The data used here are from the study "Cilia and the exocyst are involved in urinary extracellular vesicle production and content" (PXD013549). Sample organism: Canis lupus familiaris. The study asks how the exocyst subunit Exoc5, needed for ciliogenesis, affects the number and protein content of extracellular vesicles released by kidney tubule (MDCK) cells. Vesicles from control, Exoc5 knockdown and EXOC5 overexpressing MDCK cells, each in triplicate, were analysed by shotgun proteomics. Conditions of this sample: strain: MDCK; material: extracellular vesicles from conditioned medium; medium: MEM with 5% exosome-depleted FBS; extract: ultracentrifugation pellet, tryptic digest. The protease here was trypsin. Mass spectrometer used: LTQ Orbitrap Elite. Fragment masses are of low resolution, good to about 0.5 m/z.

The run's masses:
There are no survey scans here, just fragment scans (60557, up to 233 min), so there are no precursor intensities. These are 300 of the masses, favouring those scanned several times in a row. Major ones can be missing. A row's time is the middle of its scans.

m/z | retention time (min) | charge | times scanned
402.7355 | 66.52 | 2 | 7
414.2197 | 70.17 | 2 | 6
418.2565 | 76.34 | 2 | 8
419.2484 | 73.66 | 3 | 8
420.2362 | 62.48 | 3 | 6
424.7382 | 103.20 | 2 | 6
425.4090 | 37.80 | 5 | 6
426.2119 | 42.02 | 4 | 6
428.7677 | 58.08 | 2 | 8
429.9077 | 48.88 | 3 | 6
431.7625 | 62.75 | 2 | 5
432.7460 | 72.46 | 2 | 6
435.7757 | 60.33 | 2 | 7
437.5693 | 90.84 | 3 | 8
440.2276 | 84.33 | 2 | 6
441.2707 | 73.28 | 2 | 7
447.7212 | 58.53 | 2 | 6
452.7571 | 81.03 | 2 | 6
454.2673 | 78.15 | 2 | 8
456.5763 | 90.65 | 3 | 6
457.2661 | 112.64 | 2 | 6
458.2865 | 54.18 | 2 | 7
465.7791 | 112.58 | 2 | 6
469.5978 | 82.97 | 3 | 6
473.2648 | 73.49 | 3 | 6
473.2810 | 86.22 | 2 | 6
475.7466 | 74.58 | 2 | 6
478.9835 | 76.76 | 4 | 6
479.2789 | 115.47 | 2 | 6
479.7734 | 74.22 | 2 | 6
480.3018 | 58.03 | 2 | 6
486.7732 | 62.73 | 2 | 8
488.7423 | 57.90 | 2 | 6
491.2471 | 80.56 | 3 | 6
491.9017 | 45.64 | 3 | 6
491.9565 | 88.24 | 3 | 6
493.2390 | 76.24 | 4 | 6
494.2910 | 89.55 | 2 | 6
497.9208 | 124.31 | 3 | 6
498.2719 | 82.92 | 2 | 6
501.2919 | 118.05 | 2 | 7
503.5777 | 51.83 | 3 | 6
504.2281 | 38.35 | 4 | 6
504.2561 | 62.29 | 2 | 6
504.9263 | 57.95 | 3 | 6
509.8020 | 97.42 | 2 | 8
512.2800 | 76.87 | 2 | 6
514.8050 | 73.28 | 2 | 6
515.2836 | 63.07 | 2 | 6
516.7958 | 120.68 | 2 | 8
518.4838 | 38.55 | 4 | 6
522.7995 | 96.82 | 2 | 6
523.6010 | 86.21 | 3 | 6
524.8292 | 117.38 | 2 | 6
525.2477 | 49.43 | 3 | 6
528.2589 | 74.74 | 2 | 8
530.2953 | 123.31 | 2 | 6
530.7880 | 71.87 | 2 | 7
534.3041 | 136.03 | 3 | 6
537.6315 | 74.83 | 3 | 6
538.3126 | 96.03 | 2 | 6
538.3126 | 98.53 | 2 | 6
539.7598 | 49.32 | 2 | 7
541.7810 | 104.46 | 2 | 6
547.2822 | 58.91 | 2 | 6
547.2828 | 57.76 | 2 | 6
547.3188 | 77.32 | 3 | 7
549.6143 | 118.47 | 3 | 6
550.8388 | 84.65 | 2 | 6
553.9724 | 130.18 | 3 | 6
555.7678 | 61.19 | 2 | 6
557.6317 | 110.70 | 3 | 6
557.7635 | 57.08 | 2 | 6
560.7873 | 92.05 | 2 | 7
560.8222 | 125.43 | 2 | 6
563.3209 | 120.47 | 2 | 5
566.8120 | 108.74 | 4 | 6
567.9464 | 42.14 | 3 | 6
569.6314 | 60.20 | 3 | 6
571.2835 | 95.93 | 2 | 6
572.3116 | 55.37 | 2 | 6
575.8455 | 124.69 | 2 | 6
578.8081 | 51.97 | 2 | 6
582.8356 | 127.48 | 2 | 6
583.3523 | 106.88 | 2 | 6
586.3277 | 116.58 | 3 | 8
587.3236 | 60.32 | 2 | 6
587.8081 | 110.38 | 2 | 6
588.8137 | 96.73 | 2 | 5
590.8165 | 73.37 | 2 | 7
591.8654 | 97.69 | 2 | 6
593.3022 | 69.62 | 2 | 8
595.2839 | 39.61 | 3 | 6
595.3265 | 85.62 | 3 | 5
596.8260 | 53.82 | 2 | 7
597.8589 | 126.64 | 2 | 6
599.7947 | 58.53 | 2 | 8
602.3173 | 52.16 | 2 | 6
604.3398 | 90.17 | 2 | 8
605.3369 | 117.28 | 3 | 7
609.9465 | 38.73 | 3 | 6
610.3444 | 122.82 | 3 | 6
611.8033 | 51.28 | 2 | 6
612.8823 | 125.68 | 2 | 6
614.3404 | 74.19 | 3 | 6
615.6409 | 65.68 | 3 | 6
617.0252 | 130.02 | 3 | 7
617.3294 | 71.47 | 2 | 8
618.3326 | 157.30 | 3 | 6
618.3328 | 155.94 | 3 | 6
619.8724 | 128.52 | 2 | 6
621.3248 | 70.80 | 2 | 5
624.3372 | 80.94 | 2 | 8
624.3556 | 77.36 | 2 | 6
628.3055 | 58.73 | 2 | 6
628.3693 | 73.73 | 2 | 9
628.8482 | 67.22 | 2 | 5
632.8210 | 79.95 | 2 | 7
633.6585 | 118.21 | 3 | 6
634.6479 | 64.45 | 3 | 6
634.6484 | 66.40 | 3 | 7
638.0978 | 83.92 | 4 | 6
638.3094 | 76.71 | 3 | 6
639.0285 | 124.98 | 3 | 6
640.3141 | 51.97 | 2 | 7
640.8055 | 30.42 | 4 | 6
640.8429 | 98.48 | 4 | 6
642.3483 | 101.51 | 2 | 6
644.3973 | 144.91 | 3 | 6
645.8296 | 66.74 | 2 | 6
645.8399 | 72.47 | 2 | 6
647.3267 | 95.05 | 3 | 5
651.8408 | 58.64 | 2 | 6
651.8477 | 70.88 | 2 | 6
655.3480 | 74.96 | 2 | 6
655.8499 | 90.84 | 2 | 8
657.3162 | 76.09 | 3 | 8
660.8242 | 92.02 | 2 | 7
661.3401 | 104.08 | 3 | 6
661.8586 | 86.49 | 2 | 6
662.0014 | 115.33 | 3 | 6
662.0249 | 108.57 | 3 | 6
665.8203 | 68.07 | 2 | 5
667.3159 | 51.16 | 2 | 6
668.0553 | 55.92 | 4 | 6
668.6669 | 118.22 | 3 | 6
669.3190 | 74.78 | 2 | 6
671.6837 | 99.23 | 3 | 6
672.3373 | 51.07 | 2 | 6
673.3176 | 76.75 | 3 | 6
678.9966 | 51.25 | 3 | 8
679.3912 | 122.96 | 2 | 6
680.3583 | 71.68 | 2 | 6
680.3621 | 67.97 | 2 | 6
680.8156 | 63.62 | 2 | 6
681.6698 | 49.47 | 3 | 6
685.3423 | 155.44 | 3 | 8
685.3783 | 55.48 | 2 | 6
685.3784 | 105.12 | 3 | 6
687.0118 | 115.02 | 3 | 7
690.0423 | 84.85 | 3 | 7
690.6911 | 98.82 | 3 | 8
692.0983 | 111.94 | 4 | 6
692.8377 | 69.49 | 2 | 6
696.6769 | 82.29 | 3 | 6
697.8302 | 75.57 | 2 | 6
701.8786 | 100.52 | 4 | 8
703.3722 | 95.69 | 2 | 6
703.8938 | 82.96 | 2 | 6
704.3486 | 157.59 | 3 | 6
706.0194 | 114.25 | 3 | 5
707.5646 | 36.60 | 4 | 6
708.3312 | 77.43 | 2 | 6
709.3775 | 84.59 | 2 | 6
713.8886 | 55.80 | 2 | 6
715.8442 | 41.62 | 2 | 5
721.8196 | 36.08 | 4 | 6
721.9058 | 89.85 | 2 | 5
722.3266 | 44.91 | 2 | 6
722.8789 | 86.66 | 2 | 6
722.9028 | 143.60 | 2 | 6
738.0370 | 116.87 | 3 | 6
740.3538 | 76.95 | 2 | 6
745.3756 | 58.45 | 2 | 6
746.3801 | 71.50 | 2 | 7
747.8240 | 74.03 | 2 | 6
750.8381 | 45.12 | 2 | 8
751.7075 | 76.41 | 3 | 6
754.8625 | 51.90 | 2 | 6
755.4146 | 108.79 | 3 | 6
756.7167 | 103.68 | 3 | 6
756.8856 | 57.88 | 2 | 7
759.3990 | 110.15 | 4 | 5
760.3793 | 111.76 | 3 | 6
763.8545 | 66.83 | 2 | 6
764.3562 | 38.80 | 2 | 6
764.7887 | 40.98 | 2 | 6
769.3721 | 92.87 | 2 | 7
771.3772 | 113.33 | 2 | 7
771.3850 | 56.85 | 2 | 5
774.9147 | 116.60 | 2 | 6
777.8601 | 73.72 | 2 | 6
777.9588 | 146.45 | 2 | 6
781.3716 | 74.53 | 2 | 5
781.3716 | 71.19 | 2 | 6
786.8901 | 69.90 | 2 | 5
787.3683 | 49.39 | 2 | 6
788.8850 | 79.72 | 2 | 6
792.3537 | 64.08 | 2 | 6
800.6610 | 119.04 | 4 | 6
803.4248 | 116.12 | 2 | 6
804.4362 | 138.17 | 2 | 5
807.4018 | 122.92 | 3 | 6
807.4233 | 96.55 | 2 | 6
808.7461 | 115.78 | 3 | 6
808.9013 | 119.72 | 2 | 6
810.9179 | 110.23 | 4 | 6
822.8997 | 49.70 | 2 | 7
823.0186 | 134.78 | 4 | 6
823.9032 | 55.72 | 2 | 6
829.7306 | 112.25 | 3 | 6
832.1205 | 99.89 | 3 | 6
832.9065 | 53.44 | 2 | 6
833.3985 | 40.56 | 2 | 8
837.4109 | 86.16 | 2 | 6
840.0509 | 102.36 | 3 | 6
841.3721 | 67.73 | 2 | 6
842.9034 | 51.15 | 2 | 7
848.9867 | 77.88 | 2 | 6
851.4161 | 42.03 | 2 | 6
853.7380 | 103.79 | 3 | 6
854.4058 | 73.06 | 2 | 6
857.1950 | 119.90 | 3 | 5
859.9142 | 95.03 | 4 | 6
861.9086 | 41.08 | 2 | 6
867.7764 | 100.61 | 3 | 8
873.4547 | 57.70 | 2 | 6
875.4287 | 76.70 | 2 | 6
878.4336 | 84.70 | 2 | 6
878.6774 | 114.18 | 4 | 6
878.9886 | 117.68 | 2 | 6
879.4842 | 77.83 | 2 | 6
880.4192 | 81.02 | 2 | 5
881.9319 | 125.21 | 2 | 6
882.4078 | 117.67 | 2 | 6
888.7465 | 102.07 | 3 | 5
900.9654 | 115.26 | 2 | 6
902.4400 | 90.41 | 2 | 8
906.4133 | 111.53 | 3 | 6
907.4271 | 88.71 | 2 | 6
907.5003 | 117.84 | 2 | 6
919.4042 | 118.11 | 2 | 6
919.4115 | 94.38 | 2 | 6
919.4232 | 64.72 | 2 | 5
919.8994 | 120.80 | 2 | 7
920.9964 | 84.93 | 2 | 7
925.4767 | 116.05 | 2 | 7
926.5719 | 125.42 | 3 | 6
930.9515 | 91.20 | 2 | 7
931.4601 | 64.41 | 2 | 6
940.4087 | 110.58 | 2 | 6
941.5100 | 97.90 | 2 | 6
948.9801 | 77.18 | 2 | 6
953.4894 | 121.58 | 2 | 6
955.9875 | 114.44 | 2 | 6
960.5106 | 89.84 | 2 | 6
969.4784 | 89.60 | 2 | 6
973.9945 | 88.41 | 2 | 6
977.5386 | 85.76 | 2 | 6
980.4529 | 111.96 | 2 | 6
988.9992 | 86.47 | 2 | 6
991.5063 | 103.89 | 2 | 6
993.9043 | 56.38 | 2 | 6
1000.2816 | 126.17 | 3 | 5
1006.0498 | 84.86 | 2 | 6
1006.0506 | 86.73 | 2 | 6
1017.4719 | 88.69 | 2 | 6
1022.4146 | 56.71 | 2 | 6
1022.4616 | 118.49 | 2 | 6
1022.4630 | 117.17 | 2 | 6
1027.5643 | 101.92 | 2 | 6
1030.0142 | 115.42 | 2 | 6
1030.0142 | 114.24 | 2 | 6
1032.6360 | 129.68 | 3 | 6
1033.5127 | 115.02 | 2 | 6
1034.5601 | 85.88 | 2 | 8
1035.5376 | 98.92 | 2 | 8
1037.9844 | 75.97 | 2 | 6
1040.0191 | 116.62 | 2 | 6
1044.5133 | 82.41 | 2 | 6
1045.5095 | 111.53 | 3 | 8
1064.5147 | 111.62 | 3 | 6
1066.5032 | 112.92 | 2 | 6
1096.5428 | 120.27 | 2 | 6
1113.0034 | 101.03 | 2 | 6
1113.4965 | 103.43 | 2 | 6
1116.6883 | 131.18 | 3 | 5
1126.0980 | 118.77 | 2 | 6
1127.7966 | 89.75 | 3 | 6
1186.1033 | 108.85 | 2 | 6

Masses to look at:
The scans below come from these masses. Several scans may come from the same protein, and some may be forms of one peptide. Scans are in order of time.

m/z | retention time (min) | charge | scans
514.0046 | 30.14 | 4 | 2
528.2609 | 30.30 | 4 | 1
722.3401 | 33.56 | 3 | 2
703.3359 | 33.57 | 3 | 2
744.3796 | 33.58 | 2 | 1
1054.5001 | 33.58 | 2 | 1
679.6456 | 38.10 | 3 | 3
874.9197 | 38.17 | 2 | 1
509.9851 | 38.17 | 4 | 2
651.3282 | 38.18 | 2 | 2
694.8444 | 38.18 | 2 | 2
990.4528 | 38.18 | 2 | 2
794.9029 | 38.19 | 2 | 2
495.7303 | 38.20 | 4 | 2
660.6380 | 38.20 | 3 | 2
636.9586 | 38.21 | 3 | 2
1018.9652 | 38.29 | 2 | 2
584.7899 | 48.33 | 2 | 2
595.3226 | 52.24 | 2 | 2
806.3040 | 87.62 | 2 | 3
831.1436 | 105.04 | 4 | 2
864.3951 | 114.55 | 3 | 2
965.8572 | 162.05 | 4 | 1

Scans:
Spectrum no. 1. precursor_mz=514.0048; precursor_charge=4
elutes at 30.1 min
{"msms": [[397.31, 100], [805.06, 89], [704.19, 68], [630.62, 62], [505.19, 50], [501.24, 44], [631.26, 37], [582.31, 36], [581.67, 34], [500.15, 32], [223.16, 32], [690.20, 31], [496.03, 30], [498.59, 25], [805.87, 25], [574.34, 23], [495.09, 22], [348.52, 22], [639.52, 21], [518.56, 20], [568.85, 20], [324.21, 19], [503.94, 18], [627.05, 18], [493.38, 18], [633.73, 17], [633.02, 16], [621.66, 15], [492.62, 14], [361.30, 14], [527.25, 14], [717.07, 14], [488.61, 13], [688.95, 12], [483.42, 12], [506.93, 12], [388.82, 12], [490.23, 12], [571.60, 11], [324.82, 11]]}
Sequence: GPRPGRGDLEQNESDNRR
Conf.: 99%
From: Ras GTPase-activating protein-binding protein 2 (G3BP2, A0A8C0RLB6)
Explained peaks:
223.16  y3++
324.21  y5++
388.82  y6++ or b11+++
397.31  b8++
518.56  b10++
574.34  y9++
582.31  b11++
631.26  y10++
639.52  b12++
704.19  b13++
717.07  y12++
805.06  b15++

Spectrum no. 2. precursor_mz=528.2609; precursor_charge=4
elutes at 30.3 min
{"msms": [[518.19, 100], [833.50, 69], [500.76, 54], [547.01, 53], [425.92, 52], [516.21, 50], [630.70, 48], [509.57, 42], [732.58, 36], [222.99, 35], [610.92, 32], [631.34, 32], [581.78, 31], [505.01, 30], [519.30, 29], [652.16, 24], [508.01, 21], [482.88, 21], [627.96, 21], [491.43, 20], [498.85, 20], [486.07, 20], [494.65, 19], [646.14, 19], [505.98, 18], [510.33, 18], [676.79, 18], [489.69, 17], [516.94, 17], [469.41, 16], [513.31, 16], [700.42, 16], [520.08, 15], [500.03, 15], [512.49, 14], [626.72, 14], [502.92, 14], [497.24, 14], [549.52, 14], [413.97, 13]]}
Sequence: (+57.02)-GPRPGRGDLEQNESDNRR
Conf.: 30%
From: Ras GTPase-activating protein-binding protein 2 (G3BP2, A0A8C0RLB6), if the peptide is right
Explained peaks:
425.92  b8++
547.01  b10++
549.52  y14+++
581.78  y15+++
610.92  b11++
630.70  y10++
646.14  b17+++
732.58  b13++
833.50  b15++

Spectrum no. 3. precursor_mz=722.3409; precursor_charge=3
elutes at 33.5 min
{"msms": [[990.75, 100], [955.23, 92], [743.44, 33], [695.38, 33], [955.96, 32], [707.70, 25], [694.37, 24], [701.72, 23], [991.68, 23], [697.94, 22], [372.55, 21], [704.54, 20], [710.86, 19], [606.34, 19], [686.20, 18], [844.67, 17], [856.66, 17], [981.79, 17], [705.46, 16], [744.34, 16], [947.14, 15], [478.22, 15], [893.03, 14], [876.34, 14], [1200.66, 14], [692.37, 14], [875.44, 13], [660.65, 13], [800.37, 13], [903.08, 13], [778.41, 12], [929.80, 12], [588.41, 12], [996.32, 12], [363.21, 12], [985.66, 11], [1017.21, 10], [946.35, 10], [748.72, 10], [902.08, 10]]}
Sequence: (+57.02)-KAC(+57.02)C(+57.02)TVSTSQELHKDTSR
Conf.: 65%
Could also be: K(+57.02)AC(+57.02)C(+57.02)TVSTSQELHKDTSR (prob. 20%)
From: Folate receptor-like domain-containing protein (LOC476816, A0A8C0MV58)
Explained peaks, assuming the first:
363.21  y3
478.22  y4
588.41  y5-H2O
606.34  y5
743.44  y6
844.67  b14++
856.66  y7
893.03  b15-H2O++
902.08  b15++
955.23  y16++
985.66  y8
990.75  y17++
996.32  b17++
1200.66  y10

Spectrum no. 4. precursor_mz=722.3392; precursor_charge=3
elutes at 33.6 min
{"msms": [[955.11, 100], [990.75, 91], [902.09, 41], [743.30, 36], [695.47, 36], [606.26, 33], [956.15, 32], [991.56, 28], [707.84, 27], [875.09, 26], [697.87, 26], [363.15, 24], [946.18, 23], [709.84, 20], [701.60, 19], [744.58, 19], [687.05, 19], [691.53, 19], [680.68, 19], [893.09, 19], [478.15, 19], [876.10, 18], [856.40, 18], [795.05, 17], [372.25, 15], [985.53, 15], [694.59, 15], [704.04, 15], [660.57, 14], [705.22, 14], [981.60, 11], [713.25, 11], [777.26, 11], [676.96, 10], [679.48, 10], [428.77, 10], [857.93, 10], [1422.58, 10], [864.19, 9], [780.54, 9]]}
Sequence: (+57.02)-KAC(+57.02)C(+57.02)TVSTSQELHKDTSR
Conf.: 70%
Could also be: K(+57.02)AC(+57.02)C(+57.02)TVSTSQELHKDTSR (prob. 15%)
From: Folate receptor-like domain-containing protein (LOC476816, A0A8C0MV58)
Explained peaks, assuming the first:
363.15  y3
372.25  y6++ or y9+++
428.77  y7++ or y11-H2O+++
478.15  y4
606.26  y5
660.57  y17+++
743.30  y6
744.58  y13++
777.26  b6
780.54  b13++
795.05  y14++
856.40  y7
864.19  b7
875.09  y15++
893.09  b15-H2O++
902.09  b15++
955.11  y16++
981.60  y17-H2O++
985.53  y8
990.75  y17++
1422.58  b12

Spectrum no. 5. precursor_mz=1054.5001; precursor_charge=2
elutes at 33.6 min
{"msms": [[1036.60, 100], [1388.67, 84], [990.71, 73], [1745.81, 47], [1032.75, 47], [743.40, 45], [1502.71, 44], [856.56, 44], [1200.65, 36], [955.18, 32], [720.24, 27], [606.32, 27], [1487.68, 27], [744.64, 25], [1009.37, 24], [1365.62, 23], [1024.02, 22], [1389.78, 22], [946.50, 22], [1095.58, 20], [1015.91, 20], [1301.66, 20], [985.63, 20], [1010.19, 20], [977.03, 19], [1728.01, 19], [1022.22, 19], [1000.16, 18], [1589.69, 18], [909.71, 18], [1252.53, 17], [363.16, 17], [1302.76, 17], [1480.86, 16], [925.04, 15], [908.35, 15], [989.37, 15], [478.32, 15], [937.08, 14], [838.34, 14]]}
Sequence: KAC(+57.02)C(+57.02)TVSTSQELHKDTSR
Conf.: 99%
From: Folate receptor-like domain-containing protein (LOC476816, A0A8C0MV58)
Explained peaks:
363.16  y3
478.32  y4
606.32  y5
720.24  b6
743.40  y6
856.56  y7
908.35  b8
955.18  y16++
985.63  y8
990.71  y17++
1095.58  y9-H2O
1200.65  y10
1252.53  b11
1301.66  y11
1302.76  y11 iso1
1365.62  b12
1388.67  y12
1389.78  y12 iso1
1487.68  y13
1502.71  b13
1745.81  b15

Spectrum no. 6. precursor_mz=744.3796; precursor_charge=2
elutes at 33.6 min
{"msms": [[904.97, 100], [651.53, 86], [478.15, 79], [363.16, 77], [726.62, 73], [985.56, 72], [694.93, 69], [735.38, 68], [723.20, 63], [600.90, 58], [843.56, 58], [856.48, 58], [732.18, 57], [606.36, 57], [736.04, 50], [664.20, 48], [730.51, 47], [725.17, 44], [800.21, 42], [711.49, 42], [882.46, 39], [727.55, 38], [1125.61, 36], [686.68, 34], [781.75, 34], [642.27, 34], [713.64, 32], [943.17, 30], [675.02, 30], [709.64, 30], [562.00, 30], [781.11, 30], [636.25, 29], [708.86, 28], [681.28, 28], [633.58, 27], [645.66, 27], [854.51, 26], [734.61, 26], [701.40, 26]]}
Compared with scan 5, this peptide measures about 620.24 Da lighter. The peaks in common include scan 5's y3, y4, y5, y7 and y8. Shifted by that mass: scan 5's b13 to 882.46 (b8 here), b15 to 1125.61 (b10 here).
Sequence: VSTSQELHKDTSR
Conf.: 99%
From: Folate receptor-like domain-containing protein (LOC476816, A0A8C0MV58)
Explained peaks:
363.16  y3
478.15  y4
600.90  y10++
606.36  y5
651.53  y11++
694.93  y12++
735.38  precursor-H2O++
854.51  a8
856.48  y7
882.46  b8
985.56  y8
1125.61  b10

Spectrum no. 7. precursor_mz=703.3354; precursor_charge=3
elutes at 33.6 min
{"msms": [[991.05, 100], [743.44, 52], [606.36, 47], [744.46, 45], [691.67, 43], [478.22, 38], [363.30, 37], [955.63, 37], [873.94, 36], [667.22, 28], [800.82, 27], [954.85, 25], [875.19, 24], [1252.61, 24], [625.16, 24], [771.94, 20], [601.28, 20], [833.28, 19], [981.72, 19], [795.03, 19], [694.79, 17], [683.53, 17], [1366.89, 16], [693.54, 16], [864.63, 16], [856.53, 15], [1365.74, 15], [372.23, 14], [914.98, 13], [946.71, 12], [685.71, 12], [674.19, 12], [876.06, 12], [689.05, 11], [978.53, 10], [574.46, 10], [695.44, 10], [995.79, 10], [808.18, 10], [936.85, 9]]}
Same neutral mass as scan 5, in a different charge state and at about the same time. Shared peaks include that scan's b11, b12, y3, y4, y5, y6, y7 and y16++.
Sequence: KAC(+57.02)C(+57.02)TVSTSQELHKDTSR
Conf.: 99%
From: Folate receptor-like domain-containing protein (LOC476816, A0A8C0MV58)
Explained peaks:
363.30  y3
372.23  y6++ or y9+++
478.22  y4
601.28  y10++
606.36  y5
683.53  b12++
694.79  y12++
743.44  y6
795.03  y14++
856.53  y7
864.63  b15-H2O++
875.19  y15++
914.98  b16-H2O++
954.85  y16++
981.72  y17-H2O++
1252.61  b11
1365.74  b12
1366.89  b12 iso1

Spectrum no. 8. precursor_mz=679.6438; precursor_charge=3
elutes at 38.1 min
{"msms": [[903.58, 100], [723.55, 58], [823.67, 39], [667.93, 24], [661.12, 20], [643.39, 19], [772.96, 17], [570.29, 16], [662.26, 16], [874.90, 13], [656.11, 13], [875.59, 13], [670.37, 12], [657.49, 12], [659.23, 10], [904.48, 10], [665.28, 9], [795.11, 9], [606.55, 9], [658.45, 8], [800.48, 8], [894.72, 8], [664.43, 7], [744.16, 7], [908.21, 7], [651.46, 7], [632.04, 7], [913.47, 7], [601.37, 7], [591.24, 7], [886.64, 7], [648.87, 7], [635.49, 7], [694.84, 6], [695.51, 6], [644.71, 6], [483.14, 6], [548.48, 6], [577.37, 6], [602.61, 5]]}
Sequence: AC(+57.02)C(+57.02)TVSTSQELH(+57.02)KDTSR
Conf.: 25%
Could also be: AC(+57.02)C(+57.02)TVSTSQELHK(+57.02)DTSR (prob. 5%)
From: Folate receptor-like domain-containing protein (LOC476816, A0A8C0MV58), if the peptide is right
Explained peaks, assuming the first:
606.55  y5
656.11  y16+++
723.55  y12++
772.96  y13++
800.48  y6
823.67  y14++
903.58  y15++
913.47  y7

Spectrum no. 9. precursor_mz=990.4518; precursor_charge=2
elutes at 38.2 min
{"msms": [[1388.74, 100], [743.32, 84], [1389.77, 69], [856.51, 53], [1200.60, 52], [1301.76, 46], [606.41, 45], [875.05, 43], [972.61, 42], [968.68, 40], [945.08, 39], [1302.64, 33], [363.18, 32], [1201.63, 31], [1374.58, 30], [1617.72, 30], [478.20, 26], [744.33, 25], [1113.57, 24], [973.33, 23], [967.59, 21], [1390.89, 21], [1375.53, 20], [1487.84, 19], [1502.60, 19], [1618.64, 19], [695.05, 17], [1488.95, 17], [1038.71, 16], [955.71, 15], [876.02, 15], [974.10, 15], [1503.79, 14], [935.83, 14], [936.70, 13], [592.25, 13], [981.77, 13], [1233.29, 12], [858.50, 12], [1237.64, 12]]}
Relative to scan 7, this peptide measures about 128.10 Da lighter. Shared peaks include that scan's y3, y4, y5, y6, y7, y12++ and y15++. Shifted by that mass: that scan's b12 to 1237.64 (b11 here).
Sequence: AC(+57.02)C(+57.02)TVSTSQELHKDTSR
Conf.: 99%
From: Folate receptor-like domain-containing protein (LOC476816, A0A8C0MV58)
Explained peaks:
363.18  y3
478.20  y4
592.25  b5
606.41  y5
695.05  y12++
743.32  y6
744.33  y6 iso1
856.51  y7
875.05  y15++
967.59  y8-H2O
981.77  precursor-H2O++
1113.57  y9
1200.60  y10
1201.63  y10 iso1
1237.64  b11
1301.76  y11
1302.64  y11 iso1
1374.58  b12
1375.53  b12 iso1
1388.74  y12
1389.77  y12 iso1
1487.84  y13
1488.95  y13 iso1
1502.60  b13
1503.79  b13 iso1
1617.72  b14
1618.64  b14 iso1

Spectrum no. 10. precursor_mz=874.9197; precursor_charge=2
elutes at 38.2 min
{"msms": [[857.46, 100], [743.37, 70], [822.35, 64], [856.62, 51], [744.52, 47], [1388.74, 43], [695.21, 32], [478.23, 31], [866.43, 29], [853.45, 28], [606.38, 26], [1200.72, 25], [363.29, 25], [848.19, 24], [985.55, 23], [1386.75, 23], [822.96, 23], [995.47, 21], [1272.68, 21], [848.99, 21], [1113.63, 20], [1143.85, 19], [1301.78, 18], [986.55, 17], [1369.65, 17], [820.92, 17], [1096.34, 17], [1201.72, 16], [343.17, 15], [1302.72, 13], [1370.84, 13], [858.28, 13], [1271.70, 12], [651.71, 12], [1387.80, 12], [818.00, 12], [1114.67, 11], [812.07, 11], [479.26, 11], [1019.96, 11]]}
Compared with scan 9, the neutral mass is about 231.06 Da lighter. Recurring here: that scan's y5, y6, y7, y9, y10, y11, y12 and y12++. Shifted by that mass: scan 9's b13 to 1271.70 (b11 here), b14 to 1386.75 (b12 here).
Sequence: C(+57.02)TVSTSQELHKDTSR
Conf.: 99%
From: Folate receptor-like domain-containing protein (LOC476816, A0A8C0MV58)
Explained peaks:
343.17  b3-H2O
363.29  y3
478.23  y4
479.26  y4 iso1
606.38  y5
651.71  y11++
695.21  y12++
743.37  y6
856.62  y7
985.55  y8
986.55  y8 iso1
1113.63  y9
1114.67  y9 iso1
1200.72  y10
1201.72  y10 iso1
1271.70  b11
1301.78  y11
1302.72  y11 iso1
1369.65  b12-NH3
1370.84  b12-NH3 iso1
1386.75  b12
1387.80  b12 iso1
1388.74  y12

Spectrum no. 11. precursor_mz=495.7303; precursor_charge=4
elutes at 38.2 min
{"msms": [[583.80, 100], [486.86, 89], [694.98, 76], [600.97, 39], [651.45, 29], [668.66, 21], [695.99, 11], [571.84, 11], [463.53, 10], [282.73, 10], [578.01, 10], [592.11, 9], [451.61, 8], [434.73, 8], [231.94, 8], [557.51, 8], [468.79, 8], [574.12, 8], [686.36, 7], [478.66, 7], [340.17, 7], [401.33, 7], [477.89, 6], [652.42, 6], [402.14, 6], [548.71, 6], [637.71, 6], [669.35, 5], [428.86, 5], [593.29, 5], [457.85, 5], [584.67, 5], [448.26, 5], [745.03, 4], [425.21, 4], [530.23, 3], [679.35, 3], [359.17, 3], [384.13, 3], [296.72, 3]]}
Compared with scan 6, this peptide measures about 492.15 Da heavier. Recurring here: that scan's y10++, y11++ and y12++.
Sequence: AC(+57.02)C(+57.02)TVSTSQELHKDTSR
Conf.: 99%
From: Folate receptor-like domain-containing protein (LOC476816, A0A8C0MV58)
Explained peaks:
231.94  b2
463.53  y12+++
574.12  b5-H2O
583.80  y15+++
592.11  b5
600.97  y10++
651.45  y11++
694.98  y12++

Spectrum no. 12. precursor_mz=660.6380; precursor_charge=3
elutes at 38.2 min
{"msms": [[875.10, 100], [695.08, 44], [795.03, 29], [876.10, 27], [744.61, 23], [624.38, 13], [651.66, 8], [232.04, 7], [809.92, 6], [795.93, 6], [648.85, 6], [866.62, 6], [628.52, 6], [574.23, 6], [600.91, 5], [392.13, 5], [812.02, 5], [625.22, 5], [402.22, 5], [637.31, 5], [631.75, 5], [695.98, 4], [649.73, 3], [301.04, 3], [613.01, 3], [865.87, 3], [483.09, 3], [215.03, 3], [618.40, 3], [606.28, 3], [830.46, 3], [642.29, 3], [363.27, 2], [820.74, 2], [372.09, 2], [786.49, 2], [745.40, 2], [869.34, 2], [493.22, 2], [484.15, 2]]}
Same neutral mass as scan 11, at another charge and at about the same time. Shared peaks include that scan's b2, y10++, y11++ and y12++.
Sequence: AC(+57.02)C(+57.02)TVSTSQELHKDTSR
Conf.: 99%
From: Folate receptor-like domain-containing protein (LOC476816, A0A8C0MV58)
Explained peaks:
232.04  b2
363.27  y3
392.13  b3
574.23  b5-H2O
600.91  y10++
606.28  y5
651.66  y11++
695.08  y12++
744.61  y13++
795.03  y14++
875.10  y15++

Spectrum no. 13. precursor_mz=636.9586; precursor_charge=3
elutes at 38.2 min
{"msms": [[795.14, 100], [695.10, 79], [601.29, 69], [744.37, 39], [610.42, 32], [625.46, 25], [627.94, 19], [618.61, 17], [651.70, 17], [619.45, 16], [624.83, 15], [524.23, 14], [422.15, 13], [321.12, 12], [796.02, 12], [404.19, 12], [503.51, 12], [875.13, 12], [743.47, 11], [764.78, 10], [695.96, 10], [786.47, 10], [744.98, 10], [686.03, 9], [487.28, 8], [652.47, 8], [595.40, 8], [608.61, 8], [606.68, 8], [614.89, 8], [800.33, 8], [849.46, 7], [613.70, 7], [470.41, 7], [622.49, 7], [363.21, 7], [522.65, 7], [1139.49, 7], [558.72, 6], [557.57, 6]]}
Compared with scan 9, this peptide measures about 71.04 Da lighter. The peaks in common include scan 9's y3, y6, y12++ and y15++.
Sequence: C(+57.02)C(+57.02)TVSTSQELHKDTSR
Conf.: 99%
From: Folate receptor-like domain-containing protein (LOC476816, A0A8C0MV58)
Explained peaks:
321.12  b2
363.21  y3
404.19  b3-H2O
422.15  b3
557.57  y9++
601.29  y10++
651.70  y11++
686.03  y12-H2O++
695.10  y12++
743.47  y6
744.37  y13++
764.78  b13-H2O++
795.14  y14++
875.13  y15++

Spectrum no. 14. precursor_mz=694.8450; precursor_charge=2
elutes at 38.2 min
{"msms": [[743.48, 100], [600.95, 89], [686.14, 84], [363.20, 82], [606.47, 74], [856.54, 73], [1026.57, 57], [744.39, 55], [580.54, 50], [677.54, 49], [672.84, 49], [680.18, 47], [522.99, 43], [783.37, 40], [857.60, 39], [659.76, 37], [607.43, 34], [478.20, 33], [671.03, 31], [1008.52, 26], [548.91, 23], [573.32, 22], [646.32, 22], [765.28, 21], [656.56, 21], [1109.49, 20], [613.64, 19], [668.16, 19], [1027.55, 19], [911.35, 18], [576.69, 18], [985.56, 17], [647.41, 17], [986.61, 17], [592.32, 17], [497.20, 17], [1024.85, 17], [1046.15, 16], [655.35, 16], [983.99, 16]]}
Against scan 6, this peptide measures about 99.07 Da lighter. Shared peaks include that scan's y3, y4, y5, y7, y8 and y10++. Moved by the same mass: that scan's b8 to 783.37 (b7 here), b10 to 1026.57 (b9 here).
Sequence: STSQELHKDTSR
Conf.: 99%
From: Folate receptor-like domain-containing protein (LOC476816, A0A8C0MV58)
Explained peaks:
363.20  y3
478.20  y4
600.95  y10++
606.47  y5
607.43  y5 iso1
646.32  b6
686.14  precursor-H2O++
743.48  y6
744.39  y6 iso1
783.37  b7
856.54  y7
857.60  y7 iso1
911.35  b8
985.56  y8
1008.52  b9-H2O
1026.57  b9
1027.55  b9 iso1
1109.49  b10-H2O

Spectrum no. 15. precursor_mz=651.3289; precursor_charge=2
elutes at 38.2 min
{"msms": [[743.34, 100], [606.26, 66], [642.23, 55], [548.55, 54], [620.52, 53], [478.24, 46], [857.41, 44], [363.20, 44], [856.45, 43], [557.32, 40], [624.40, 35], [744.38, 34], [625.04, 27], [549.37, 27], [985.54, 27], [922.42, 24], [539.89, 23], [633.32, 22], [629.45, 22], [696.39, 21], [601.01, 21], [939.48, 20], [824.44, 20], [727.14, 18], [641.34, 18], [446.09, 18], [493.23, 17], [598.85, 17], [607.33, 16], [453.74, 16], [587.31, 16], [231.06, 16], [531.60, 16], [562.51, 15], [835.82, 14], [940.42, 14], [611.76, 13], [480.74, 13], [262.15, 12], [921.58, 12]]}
Relative to scan 14, the neutral mass is about 87.03 Da lighter. The peaks in common include scan 14's y3, y4, y5, y6, y7, y8 and y10++. Moved by the same mass: scan 14's b7 to 696.39 (b6 here), b8 to 824.44 (b7 here), b9 to 939.48 (b8 here).
Sequence: TSQELHKDTSR
Conf.: 99%
From: Folate receptor-like domain-containing protein (LOC476816, A0A8C0MV58)
Explained peaks:
262.15  y2
363.20  y3
446.09  b4
478.24  y4
493.23  y8++
557.32  y9++
601.01  y10++
606.26  y5
607.33  y5 iso1
642.23  precursor-H2O++
696.39  b6
743.34  y6
744.38  y6 iso1
824.44  b7
856.45  y7
922.42  b8-NH3
939.48  b8
940.42  b8 iso1
985.54  y8

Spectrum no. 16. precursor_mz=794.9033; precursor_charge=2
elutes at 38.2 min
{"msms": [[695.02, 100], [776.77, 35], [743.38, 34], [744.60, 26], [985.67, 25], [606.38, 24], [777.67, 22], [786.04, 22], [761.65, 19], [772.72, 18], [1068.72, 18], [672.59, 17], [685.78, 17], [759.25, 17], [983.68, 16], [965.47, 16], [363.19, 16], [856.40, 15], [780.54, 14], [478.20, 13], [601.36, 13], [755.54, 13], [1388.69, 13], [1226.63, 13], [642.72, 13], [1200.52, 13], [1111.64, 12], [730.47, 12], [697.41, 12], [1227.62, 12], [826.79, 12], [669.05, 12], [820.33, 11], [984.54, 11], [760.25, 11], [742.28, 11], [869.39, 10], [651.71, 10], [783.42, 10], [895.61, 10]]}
Relative to scan 6, the neutral mass is about 101.05 Da heavier. Shared peaks include scan 6's y3, y4, y5, y7 and y12++. Moved by the same mass: scan 6's b10 to 1226.63 (b11 here).
Sequence: TVSTSQELHKDTSR
Conf.: 99%
From: Folate receptor-like domain-containing protein (LOC476816, A0A8C0MV58)
Explained peaks:
363.19  y3
478.20  y4
606.38  y5
695.02  y12++
743.38  y6
786.04  precursor-H2O++
856.40  y7
965.47  b9-H2O
1111.64  b10
1200.52  y10
1226.63  b11
1227.62  b11 iso1
1388.69  y12

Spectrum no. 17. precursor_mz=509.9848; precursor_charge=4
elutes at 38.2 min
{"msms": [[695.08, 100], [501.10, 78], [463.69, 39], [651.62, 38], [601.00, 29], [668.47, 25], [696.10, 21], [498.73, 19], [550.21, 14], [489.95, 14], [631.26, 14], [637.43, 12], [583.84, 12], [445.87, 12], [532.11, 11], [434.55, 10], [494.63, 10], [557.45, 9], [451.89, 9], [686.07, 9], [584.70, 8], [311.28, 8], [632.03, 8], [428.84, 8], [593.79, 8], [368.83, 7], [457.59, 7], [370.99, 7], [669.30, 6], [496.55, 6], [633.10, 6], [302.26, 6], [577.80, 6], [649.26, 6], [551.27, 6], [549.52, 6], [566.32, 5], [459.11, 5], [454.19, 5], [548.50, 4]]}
Against scan 12, this peptide measures about 57.02 Da heavier. Recurring here: scan 12's y10++, y11++ and y12++.
Sequence: (+57.02)-AC(+57.02)C(+57.02)TVSTSQELHKDTSR
Conf.: 85%
From: Folate receptor-like domain-containing protein (LOC476816, A0A8C0MV58)
Explained peaks:
463.69  y12+++
532.11  b4-H2O
550.21  b4
551.27  b4 iso1
557.45  y9++
583.84  y15+++
601.00  y10++
631.26  b5-H2O or y16-H2O+++
649.26  b5
651.62  y11++
695.08  y12++

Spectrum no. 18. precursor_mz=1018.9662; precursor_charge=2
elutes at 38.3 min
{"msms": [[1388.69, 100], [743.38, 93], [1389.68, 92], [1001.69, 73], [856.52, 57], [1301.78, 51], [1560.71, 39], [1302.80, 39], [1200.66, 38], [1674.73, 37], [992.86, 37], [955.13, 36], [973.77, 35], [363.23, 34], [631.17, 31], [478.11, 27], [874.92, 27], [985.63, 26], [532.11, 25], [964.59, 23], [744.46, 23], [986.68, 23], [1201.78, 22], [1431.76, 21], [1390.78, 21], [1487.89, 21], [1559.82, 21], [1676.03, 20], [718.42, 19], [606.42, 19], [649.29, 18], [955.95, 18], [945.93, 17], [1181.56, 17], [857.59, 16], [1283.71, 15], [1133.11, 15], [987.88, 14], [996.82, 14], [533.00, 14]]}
Against scan 12, this peptide measures about 57.03 Da heavier. The peaks in common include that scan's y3, y5 and y15++.
Sequence: (+57.02)-AC(+57.02)C(+57.02)TVSTSQELHKDTSR
Conf.: 90%
From: Folate receptor-like domain-containing protein (LOC476816, A0A8C0MV58)
Explained peaks:
363.23  y3
478.11  y4
532.11  b4-H2O
606.42  y5
649.29  b5
718.42  b6-H2O
743.38  y6
856.52  y7
857.59  y7 iso1
874.92  y15++
945.93  y16-H2O++
955.13  y16++
985.63  y8
1181.56  b10
1200.66  y10
1201.78  y10 iso1
1283.71  y11-H2O
1301.78  y11
1302.80  y11 iso1
1388.69  y12
1389.68  y12 iso1
1431.76  b12
1487.89  y13
1559.82  b13
1674.73  b14

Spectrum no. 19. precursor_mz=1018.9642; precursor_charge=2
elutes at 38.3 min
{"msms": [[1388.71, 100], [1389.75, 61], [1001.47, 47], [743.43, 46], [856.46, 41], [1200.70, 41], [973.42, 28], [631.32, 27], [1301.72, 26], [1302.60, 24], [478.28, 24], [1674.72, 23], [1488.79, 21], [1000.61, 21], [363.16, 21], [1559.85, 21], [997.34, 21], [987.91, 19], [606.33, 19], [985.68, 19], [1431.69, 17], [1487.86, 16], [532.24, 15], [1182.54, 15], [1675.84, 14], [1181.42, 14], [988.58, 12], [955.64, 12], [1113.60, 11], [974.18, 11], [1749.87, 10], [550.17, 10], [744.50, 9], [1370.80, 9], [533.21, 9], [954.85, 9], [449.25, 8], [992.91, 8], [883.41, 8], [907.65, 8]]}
The same precursor as scan 18 and at about the same time. Shared peaks include scan 18's y6, y7, y8, y10, y11, y12, y13 and y16++.
Sequence: (+57.02)-AC(+57.02)C(+57.02)TVSTSQELHKDTSR
Conf.: 90%
From: Folate receptor-like domain-containing protein (LOC476816, A0A8C0MV58)
Explained peaks:
363.16  y3
449.25  b3
478.28  y4
532.24  b4-H2O
550.17  b4
606.33  y5
631.32  b5-H2O
743.43  y6
744.50  y6 iso1
856.46  y7
954.85  y16++
985.68  y8
1113.60  y9
1181.42  b10
1182.54  y10-H2O
1200.70  y10
1301.72  y11
1302.60  y11 iso1
1370.80  y12-H2O
1388.71  y12
1389.75  y12 iso1
1431.69  b12
1487.86  y13
1559.85  b13
1674.72  b14
1675.84  b14 iso1

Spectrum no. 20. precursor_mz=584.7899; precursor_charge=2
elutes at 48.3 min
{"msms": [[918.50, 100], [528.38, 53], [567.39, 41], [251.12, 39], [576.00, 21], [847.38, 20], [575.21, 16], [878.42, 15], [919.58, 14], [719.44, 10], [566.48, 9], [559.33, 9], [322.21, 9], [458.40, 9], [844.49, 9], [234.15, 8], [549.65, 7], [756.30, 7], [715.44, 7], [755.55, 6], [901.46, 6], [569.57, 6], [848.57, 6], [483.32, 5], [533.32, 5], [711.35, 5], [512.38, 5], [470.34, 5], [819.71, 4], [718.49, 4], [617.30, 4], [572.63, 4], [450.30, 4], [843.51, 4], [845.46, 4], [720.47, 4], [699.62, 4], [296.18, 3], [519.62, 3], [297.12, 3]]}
Sequence: LHAQC(+57.02)TPWR
Conf.: 99%
From: Folate receptor-like domain-containing protein (LOC476816, A0A8C0MV58)
Explained peaks:
234.15  b2-NH3
251.12  b2
322.21  b3
450.30  b4
458.40  y3
528.38  y8++
559.33  y4
576.00  precursor-H2O++
711.35  b6
719.44  y5
720.47  y5 iso1
847.38  y6
848.57  y6 iso1
901.46  y7-NH3
918.50  y7
919.58  y7 iso1

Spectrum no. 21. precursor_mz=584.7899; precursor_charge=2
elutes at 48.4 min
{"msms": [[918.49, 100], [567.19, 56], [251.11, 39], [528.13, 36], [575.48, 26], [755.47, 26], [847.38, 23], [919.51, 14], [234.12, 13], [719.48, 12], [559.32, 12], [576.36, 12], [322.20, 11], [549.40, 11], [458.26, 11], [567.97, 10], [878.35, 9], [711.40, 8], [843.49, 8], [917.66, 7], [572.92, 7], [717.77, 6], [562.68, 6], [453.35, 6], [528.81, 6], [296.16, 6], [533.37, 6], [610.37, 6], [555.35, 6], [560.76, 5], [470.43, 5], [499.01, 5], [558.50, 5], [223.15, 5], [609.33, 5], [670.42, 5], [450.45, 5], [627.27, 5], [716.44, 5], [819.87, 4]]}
Same precursor as scan 20 and at about the same time. The peaks in common include scan 20's b3, b6, y3, y4, y5, y6, y7 and y8++.
Sequence: LHAQC(+57.02)TPWR
Conf.: 99%
From: Folate receptor-like domain-containing protein (LOC476816, A0A8C0MV58)
Explained peaks:
223.15  a2
234.12  b2-NH3
251.11  b2
322.20  b3
458.26  y3
528.13  y8++
559.32  y4
610.37  b5
711.40  b6
719.48  y5
847.38  y6
918.49  y7
919.51  y7 iso1

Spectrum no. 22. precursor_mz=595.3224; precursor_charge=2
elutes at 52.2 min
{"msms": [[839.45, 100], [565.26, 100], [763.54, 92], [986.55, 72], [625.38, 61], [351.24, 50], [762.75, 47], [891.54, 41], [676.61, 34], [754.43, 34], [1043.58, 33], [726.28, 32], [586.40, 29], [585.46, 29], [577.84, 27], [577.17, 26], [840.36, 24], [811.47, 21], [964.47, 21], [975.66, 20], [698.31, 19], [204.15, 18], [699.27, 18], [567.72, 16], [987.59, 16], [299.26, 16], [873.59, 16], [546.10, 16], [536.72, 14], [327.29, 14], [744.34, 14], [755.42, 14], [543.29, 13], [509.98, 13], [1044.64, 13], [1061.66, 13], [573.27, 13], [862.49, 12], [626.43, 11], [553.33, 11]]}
Sequence: AARPGGDTIFGK
Conf.: 99%
From: HIT domain-containing protein (A0A8C0S6Q6)
Explained peaks:
204.15  y2
299.26  b3
351.24  y3
565.26  y5
586.40  precursor-H2O++
625.38  b7
626.43  b7 iso1
726.28  b8
811.47  a9
839.45  b9
840.36  b9 iso1
891.54  y9
986.55  b10
987.59  b10 iso1
1043.58  b11
1044.64  b11 iso1

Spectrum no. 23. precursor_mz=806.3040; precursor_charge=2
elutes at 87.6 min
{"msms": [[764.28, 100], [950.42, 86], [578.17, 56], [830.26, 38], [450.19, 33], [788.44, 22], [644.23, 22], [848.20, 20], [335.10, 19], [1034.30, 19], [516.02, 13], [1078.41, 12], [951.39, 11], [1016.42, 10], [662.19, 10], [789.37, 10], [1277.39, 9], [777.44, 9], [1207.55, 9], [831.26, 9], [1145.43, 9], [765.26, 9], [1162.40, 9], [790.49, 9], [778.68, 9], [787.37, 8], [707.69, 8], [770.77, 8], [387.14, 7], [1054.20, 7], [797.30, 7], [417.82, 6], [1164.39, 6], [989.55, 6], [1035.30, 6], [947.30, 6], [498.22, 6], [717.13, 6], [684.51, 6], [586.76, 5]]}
Sequence: EDC(+57.02)EQWWQDC(+57.02)R
Conf.: 99%
From: Folate receptor-like domain-containing protein (LOC476816, A0A8C0MV58)
Explained peaks:
335.10  y2
387.14  b3-H2O
450.19  y3
516.02  b4-H2O
578.17  y4
644.23  b5-H2O
662.19  b5
684.51  y9++
764.28  y5
765.26  y5 iso1
797.30  precursor-H2O++
830.26  b6-H2O
848.20  b6
950.42  y6
951.39  y6 iso1
1016.42  b7-H2O
1034.30  b7
1035.30  b7 iso1
1078.41  y7
1145.43  b8-NH3
1162.40  b8
1207.55  y8
1277.39  b9

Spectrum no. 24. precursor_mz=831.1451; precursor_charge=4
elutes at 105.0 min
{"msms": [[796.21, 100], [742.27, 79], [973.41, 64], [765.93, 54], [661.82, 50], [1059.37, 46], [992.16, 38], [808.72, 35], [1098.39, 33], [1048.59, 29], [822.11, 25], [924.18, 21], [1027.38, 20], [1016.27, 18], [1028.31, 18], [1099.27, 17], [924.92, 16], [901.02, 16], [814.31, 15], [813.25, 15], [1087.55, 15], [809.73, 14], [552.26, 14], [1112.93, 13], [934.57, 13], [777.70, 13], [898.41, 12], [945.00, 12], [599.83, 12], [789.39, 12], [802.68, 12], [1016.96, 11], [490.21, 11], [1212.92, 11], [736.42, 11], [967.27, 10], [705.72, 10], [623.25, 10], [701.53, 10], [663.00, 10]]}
Sequence: HIDIRPENTHILDGNAADLQAEC(+57.02)DAFEEK
Conf.: 90%
From: Glucosamine-6-phosphate isomerase (GNPDA1, A0A8C0M750)
Explained peaks:
552.26  y4
599.83  b16+++
623.25  y5
661.82  b18+++
742.27  b20+++
765.93  b21+++
808.72  b22+++
898.41  y7
934.57  b17++
973.41  b26+++
992.16  b18++
1016.27  b27+++
1027.38  y8
1048.59  b19++ or a9
1059.37  b28+++
1098.39  y9
1099.27  y9 iso1
1112.93  b20++
1212.92  b22++

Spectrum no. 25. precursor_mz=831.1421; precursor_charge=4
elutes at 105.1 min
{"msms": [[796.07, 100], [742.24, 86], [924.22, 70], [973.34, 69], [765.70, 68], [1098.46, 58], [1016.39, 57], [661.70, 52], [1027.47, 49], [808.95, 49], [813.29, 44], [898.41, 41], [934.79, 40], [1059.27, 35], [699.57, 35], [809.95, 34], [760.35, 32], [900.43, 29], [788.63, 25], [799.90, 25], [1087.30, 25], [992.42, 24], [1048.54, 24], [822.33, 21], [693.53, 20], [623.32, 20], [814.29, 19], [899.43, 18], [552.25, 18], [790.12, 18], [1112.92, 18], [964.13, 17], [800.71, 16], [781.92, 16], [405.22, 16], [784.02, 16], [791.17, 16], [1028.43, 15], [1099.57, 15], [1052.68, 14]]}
Same precursor as scan 24 and at about the same time. Recurring here: scan 24's b26+++, b27+++, b28+++, y4, y5, y7, y8 and y9.
Sequence: HIDIRPENTHILDGNAADLQAEC(+57.02)DAFEEK
Conf.: 90%
From: Glucosamine-6-phosphate isomerase (GNPDA1, A0A8C0M750)
Explained peaks:
405.22  y3
552.25  y4
623.32  y5
661.70  b18+++
699.57  b19+++
742.24  b20+++
790.12  y14-H2O++
808.95  b22+++
898.41  y7
899.43  y7 iso1
924.22  b25+++
934.79  b17++
973.34  b26+++
992.42  b18++
1016.39  b27+++
1027.47  y8
1028.43  y8 iso1
1048.54  b19++ or a9
1059.27  b28+++
1098.46  y9
1099.57  y9 iso1
1112.92  b20++

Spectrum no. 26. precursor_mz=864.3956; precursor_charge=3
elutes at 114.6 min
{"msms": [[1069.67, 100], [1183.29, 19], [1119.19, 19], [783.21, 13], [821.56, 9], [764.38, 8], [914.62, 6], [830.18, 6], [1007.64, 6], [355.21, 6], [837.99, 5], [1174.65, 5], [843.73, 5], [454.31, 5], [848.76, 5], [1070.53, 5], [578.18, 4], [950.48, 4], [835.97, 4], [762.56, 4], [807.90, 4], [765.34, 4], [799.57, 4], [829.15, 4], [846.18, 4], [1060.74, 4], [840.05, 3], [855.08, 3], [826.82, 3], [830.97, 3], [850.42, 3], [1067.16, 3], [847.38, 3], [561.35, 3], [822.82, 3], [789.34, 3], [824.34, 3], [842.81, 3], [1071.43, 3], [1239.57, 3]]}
Compared with scan 23, this peptide measures about 979.57 Da heavier. Recurring here: that scan's y4, y5 and y6.
Sequence: ILQVPLC(+57.02)REDC(+57.02)EQWWQDC(+57.02)R
Conf.: 99%
From: Folate receptor-like domain-containing protein (LOC476816, A0A8C0MV58)
Explained peaks:
355.21  b3
454.31  b4
578.18  y4
764.38  y5
765.34  y5 iso1
783.21  y17-H2O+++
821.56  b13++
824.34  b7
914.62  b14++
950.48  y6
1007.64  b15++
1069.67  y15++
1119.19  y16++
1183.29  y17++
1239.57  y18++

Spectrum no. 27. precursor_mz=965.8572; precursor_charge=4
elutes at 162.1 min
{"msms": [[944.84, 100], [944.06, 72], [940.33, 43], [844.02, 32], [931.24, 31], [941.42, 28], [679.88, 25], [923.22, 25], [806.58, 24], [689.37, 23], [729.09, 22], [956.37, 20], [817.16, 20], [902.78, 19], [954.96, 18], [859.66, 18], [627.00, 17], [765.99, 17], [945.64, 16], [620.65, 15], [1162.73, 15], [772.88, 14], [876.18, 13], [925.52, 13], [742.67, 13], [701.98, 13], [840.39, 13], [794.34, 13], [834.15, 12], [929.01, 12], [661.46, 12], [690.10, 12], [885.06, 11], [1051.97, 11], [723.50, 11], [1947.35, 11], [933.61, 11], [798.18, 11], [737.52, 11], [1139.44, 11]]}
Sequence: no peptide assigned

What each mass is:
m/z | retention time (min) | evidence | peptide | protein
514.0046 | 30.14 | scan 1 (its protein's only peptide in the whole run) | GPRPGRGDLEQNESDNRR | G3BP2 (rests on one peptide)
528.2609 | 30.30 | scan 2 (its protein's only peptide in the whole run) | (+57.02)-GPRPGRGDLEQNESDNRR (only a guess) | G3BP2, if the peptide is right (rests on one peptide)
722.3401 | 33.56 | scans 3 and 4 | (+57.02)-KAC(+57.02)C(+57.02)TVSTSQELHKDTSR (site uncertain) | Folate receptor-like domain-containing protein (A0A8C0MV58)
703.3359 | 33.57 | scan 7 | KAC(+57.02)C(+57.02)TVSTSQELHKDTSR | Folate receptor-like domain-containing protein (A0A8C0MV58)
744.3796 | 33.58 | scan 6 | VSTSQELHKDTSR | Folate receptor-like domain-containing protein (A0A8C0MV58)
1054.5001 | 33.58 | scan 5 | KAC(+57.02)C(+57.02)TVSTSQELHKDTSR | Folate receptor-like domain-containing protein (A0A8C0MV58)
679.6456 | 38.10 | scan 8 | AC(+57.02)C(+57.02)TVSTSQELH(+57.02)KDTSR (only a guess) | Folate receptor-like domain-containing protein (A0A8C0MV58), if the peptide is right
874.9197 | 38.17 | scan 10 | C(+57.02)TVSTSQELHKDTSR | Folate receptor-like domain-containing protein (A0A8C0MV58)
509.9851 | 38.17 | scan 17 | (+57.02)-AC(+57.02)C(+57.02)TVSTSQELHKDTSR | Folate receptor-like domain-containing protein (A0A8C0MV58)
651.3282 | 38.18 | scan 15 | TSQELHKDTSR | Folate receptor-like domain-containing protein (A0A8C0MV58)
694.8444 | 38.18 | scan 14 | STSQELHKDTSR | Folate receptor-like domain-containing protein (A0A8C0MV58)
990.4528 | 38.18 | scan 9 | AC(+57.02)C(+57.02)TVSTSQELHKDTSR | Folate receptor-like domain-containing protein (A0A8C0MV58)
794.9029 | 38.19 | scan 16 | TVSTSQELHKDTSR | Folate receptor-like domain-containing protein (A0A8C0MV58)
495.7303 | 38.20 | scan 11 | AC(+57.02)C(+57.02)TVSTSQELHKDTSR | Folate receptor-like domain-containing protein (A0A8C0MV58)
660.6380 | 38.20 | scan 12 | AC(+57.02)C(+57.02)TVSTSQELHKDTSR | Folate receptor-like domain-containing protein (A0A8C0MV58)
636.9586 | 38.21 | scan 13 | C(+57.02)C(+57.02)TVSTSQELHKDTSR | Folate receptor-like domain-containing protein (A0A8C0MV58)
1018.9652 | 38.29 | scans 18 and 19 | (+57.02)-AC(+57.02)C(+57.02)TVSTSQELHKDTSR | Folate receptor-like domain-containing protein (A0A8C0MV58)
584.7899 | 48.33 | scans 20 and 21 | LHAQC(+57.02)TPWR | Folate receptor-like domain-containing protein (A0A8C0MV58)
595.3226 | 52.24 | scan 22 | AARPGGDTIFGK | HIT domain-containing protein (A0A8C0S6Q6)
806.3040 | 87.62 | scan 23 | EDC(+57.02)EQWWQDC(+57.02)R | Folate receptor-like domain-containing protein (A0A8C0MV58)
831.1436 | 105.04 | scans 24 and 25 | HIDIRPENTHILDGNAADLQAEC(+57.02)DAFEEK | GNPDA1
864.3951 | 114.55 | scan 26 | ILQVPLC(+57.02)REDC(+57.02)EQWWQDC(+57.02)R | Folate receptor-like domain-containing protein (A0A8C0MV58)
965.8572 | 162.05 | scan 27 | unlabelled | -

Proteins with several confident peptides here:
- Scans 3, 4, 5, 6, 7, 9, 10, 11, 12, 13, 14, 15, 16, 17, 18, 19, 20, 21, 23 and 26: 11 peptides of Folate receptor-like domain-containing protein (LOC476816, A0A8C0MV58). These scans cover residues 55-63, 65-82 and 131-149 of its 263 residues. Scan 8 may belong here too.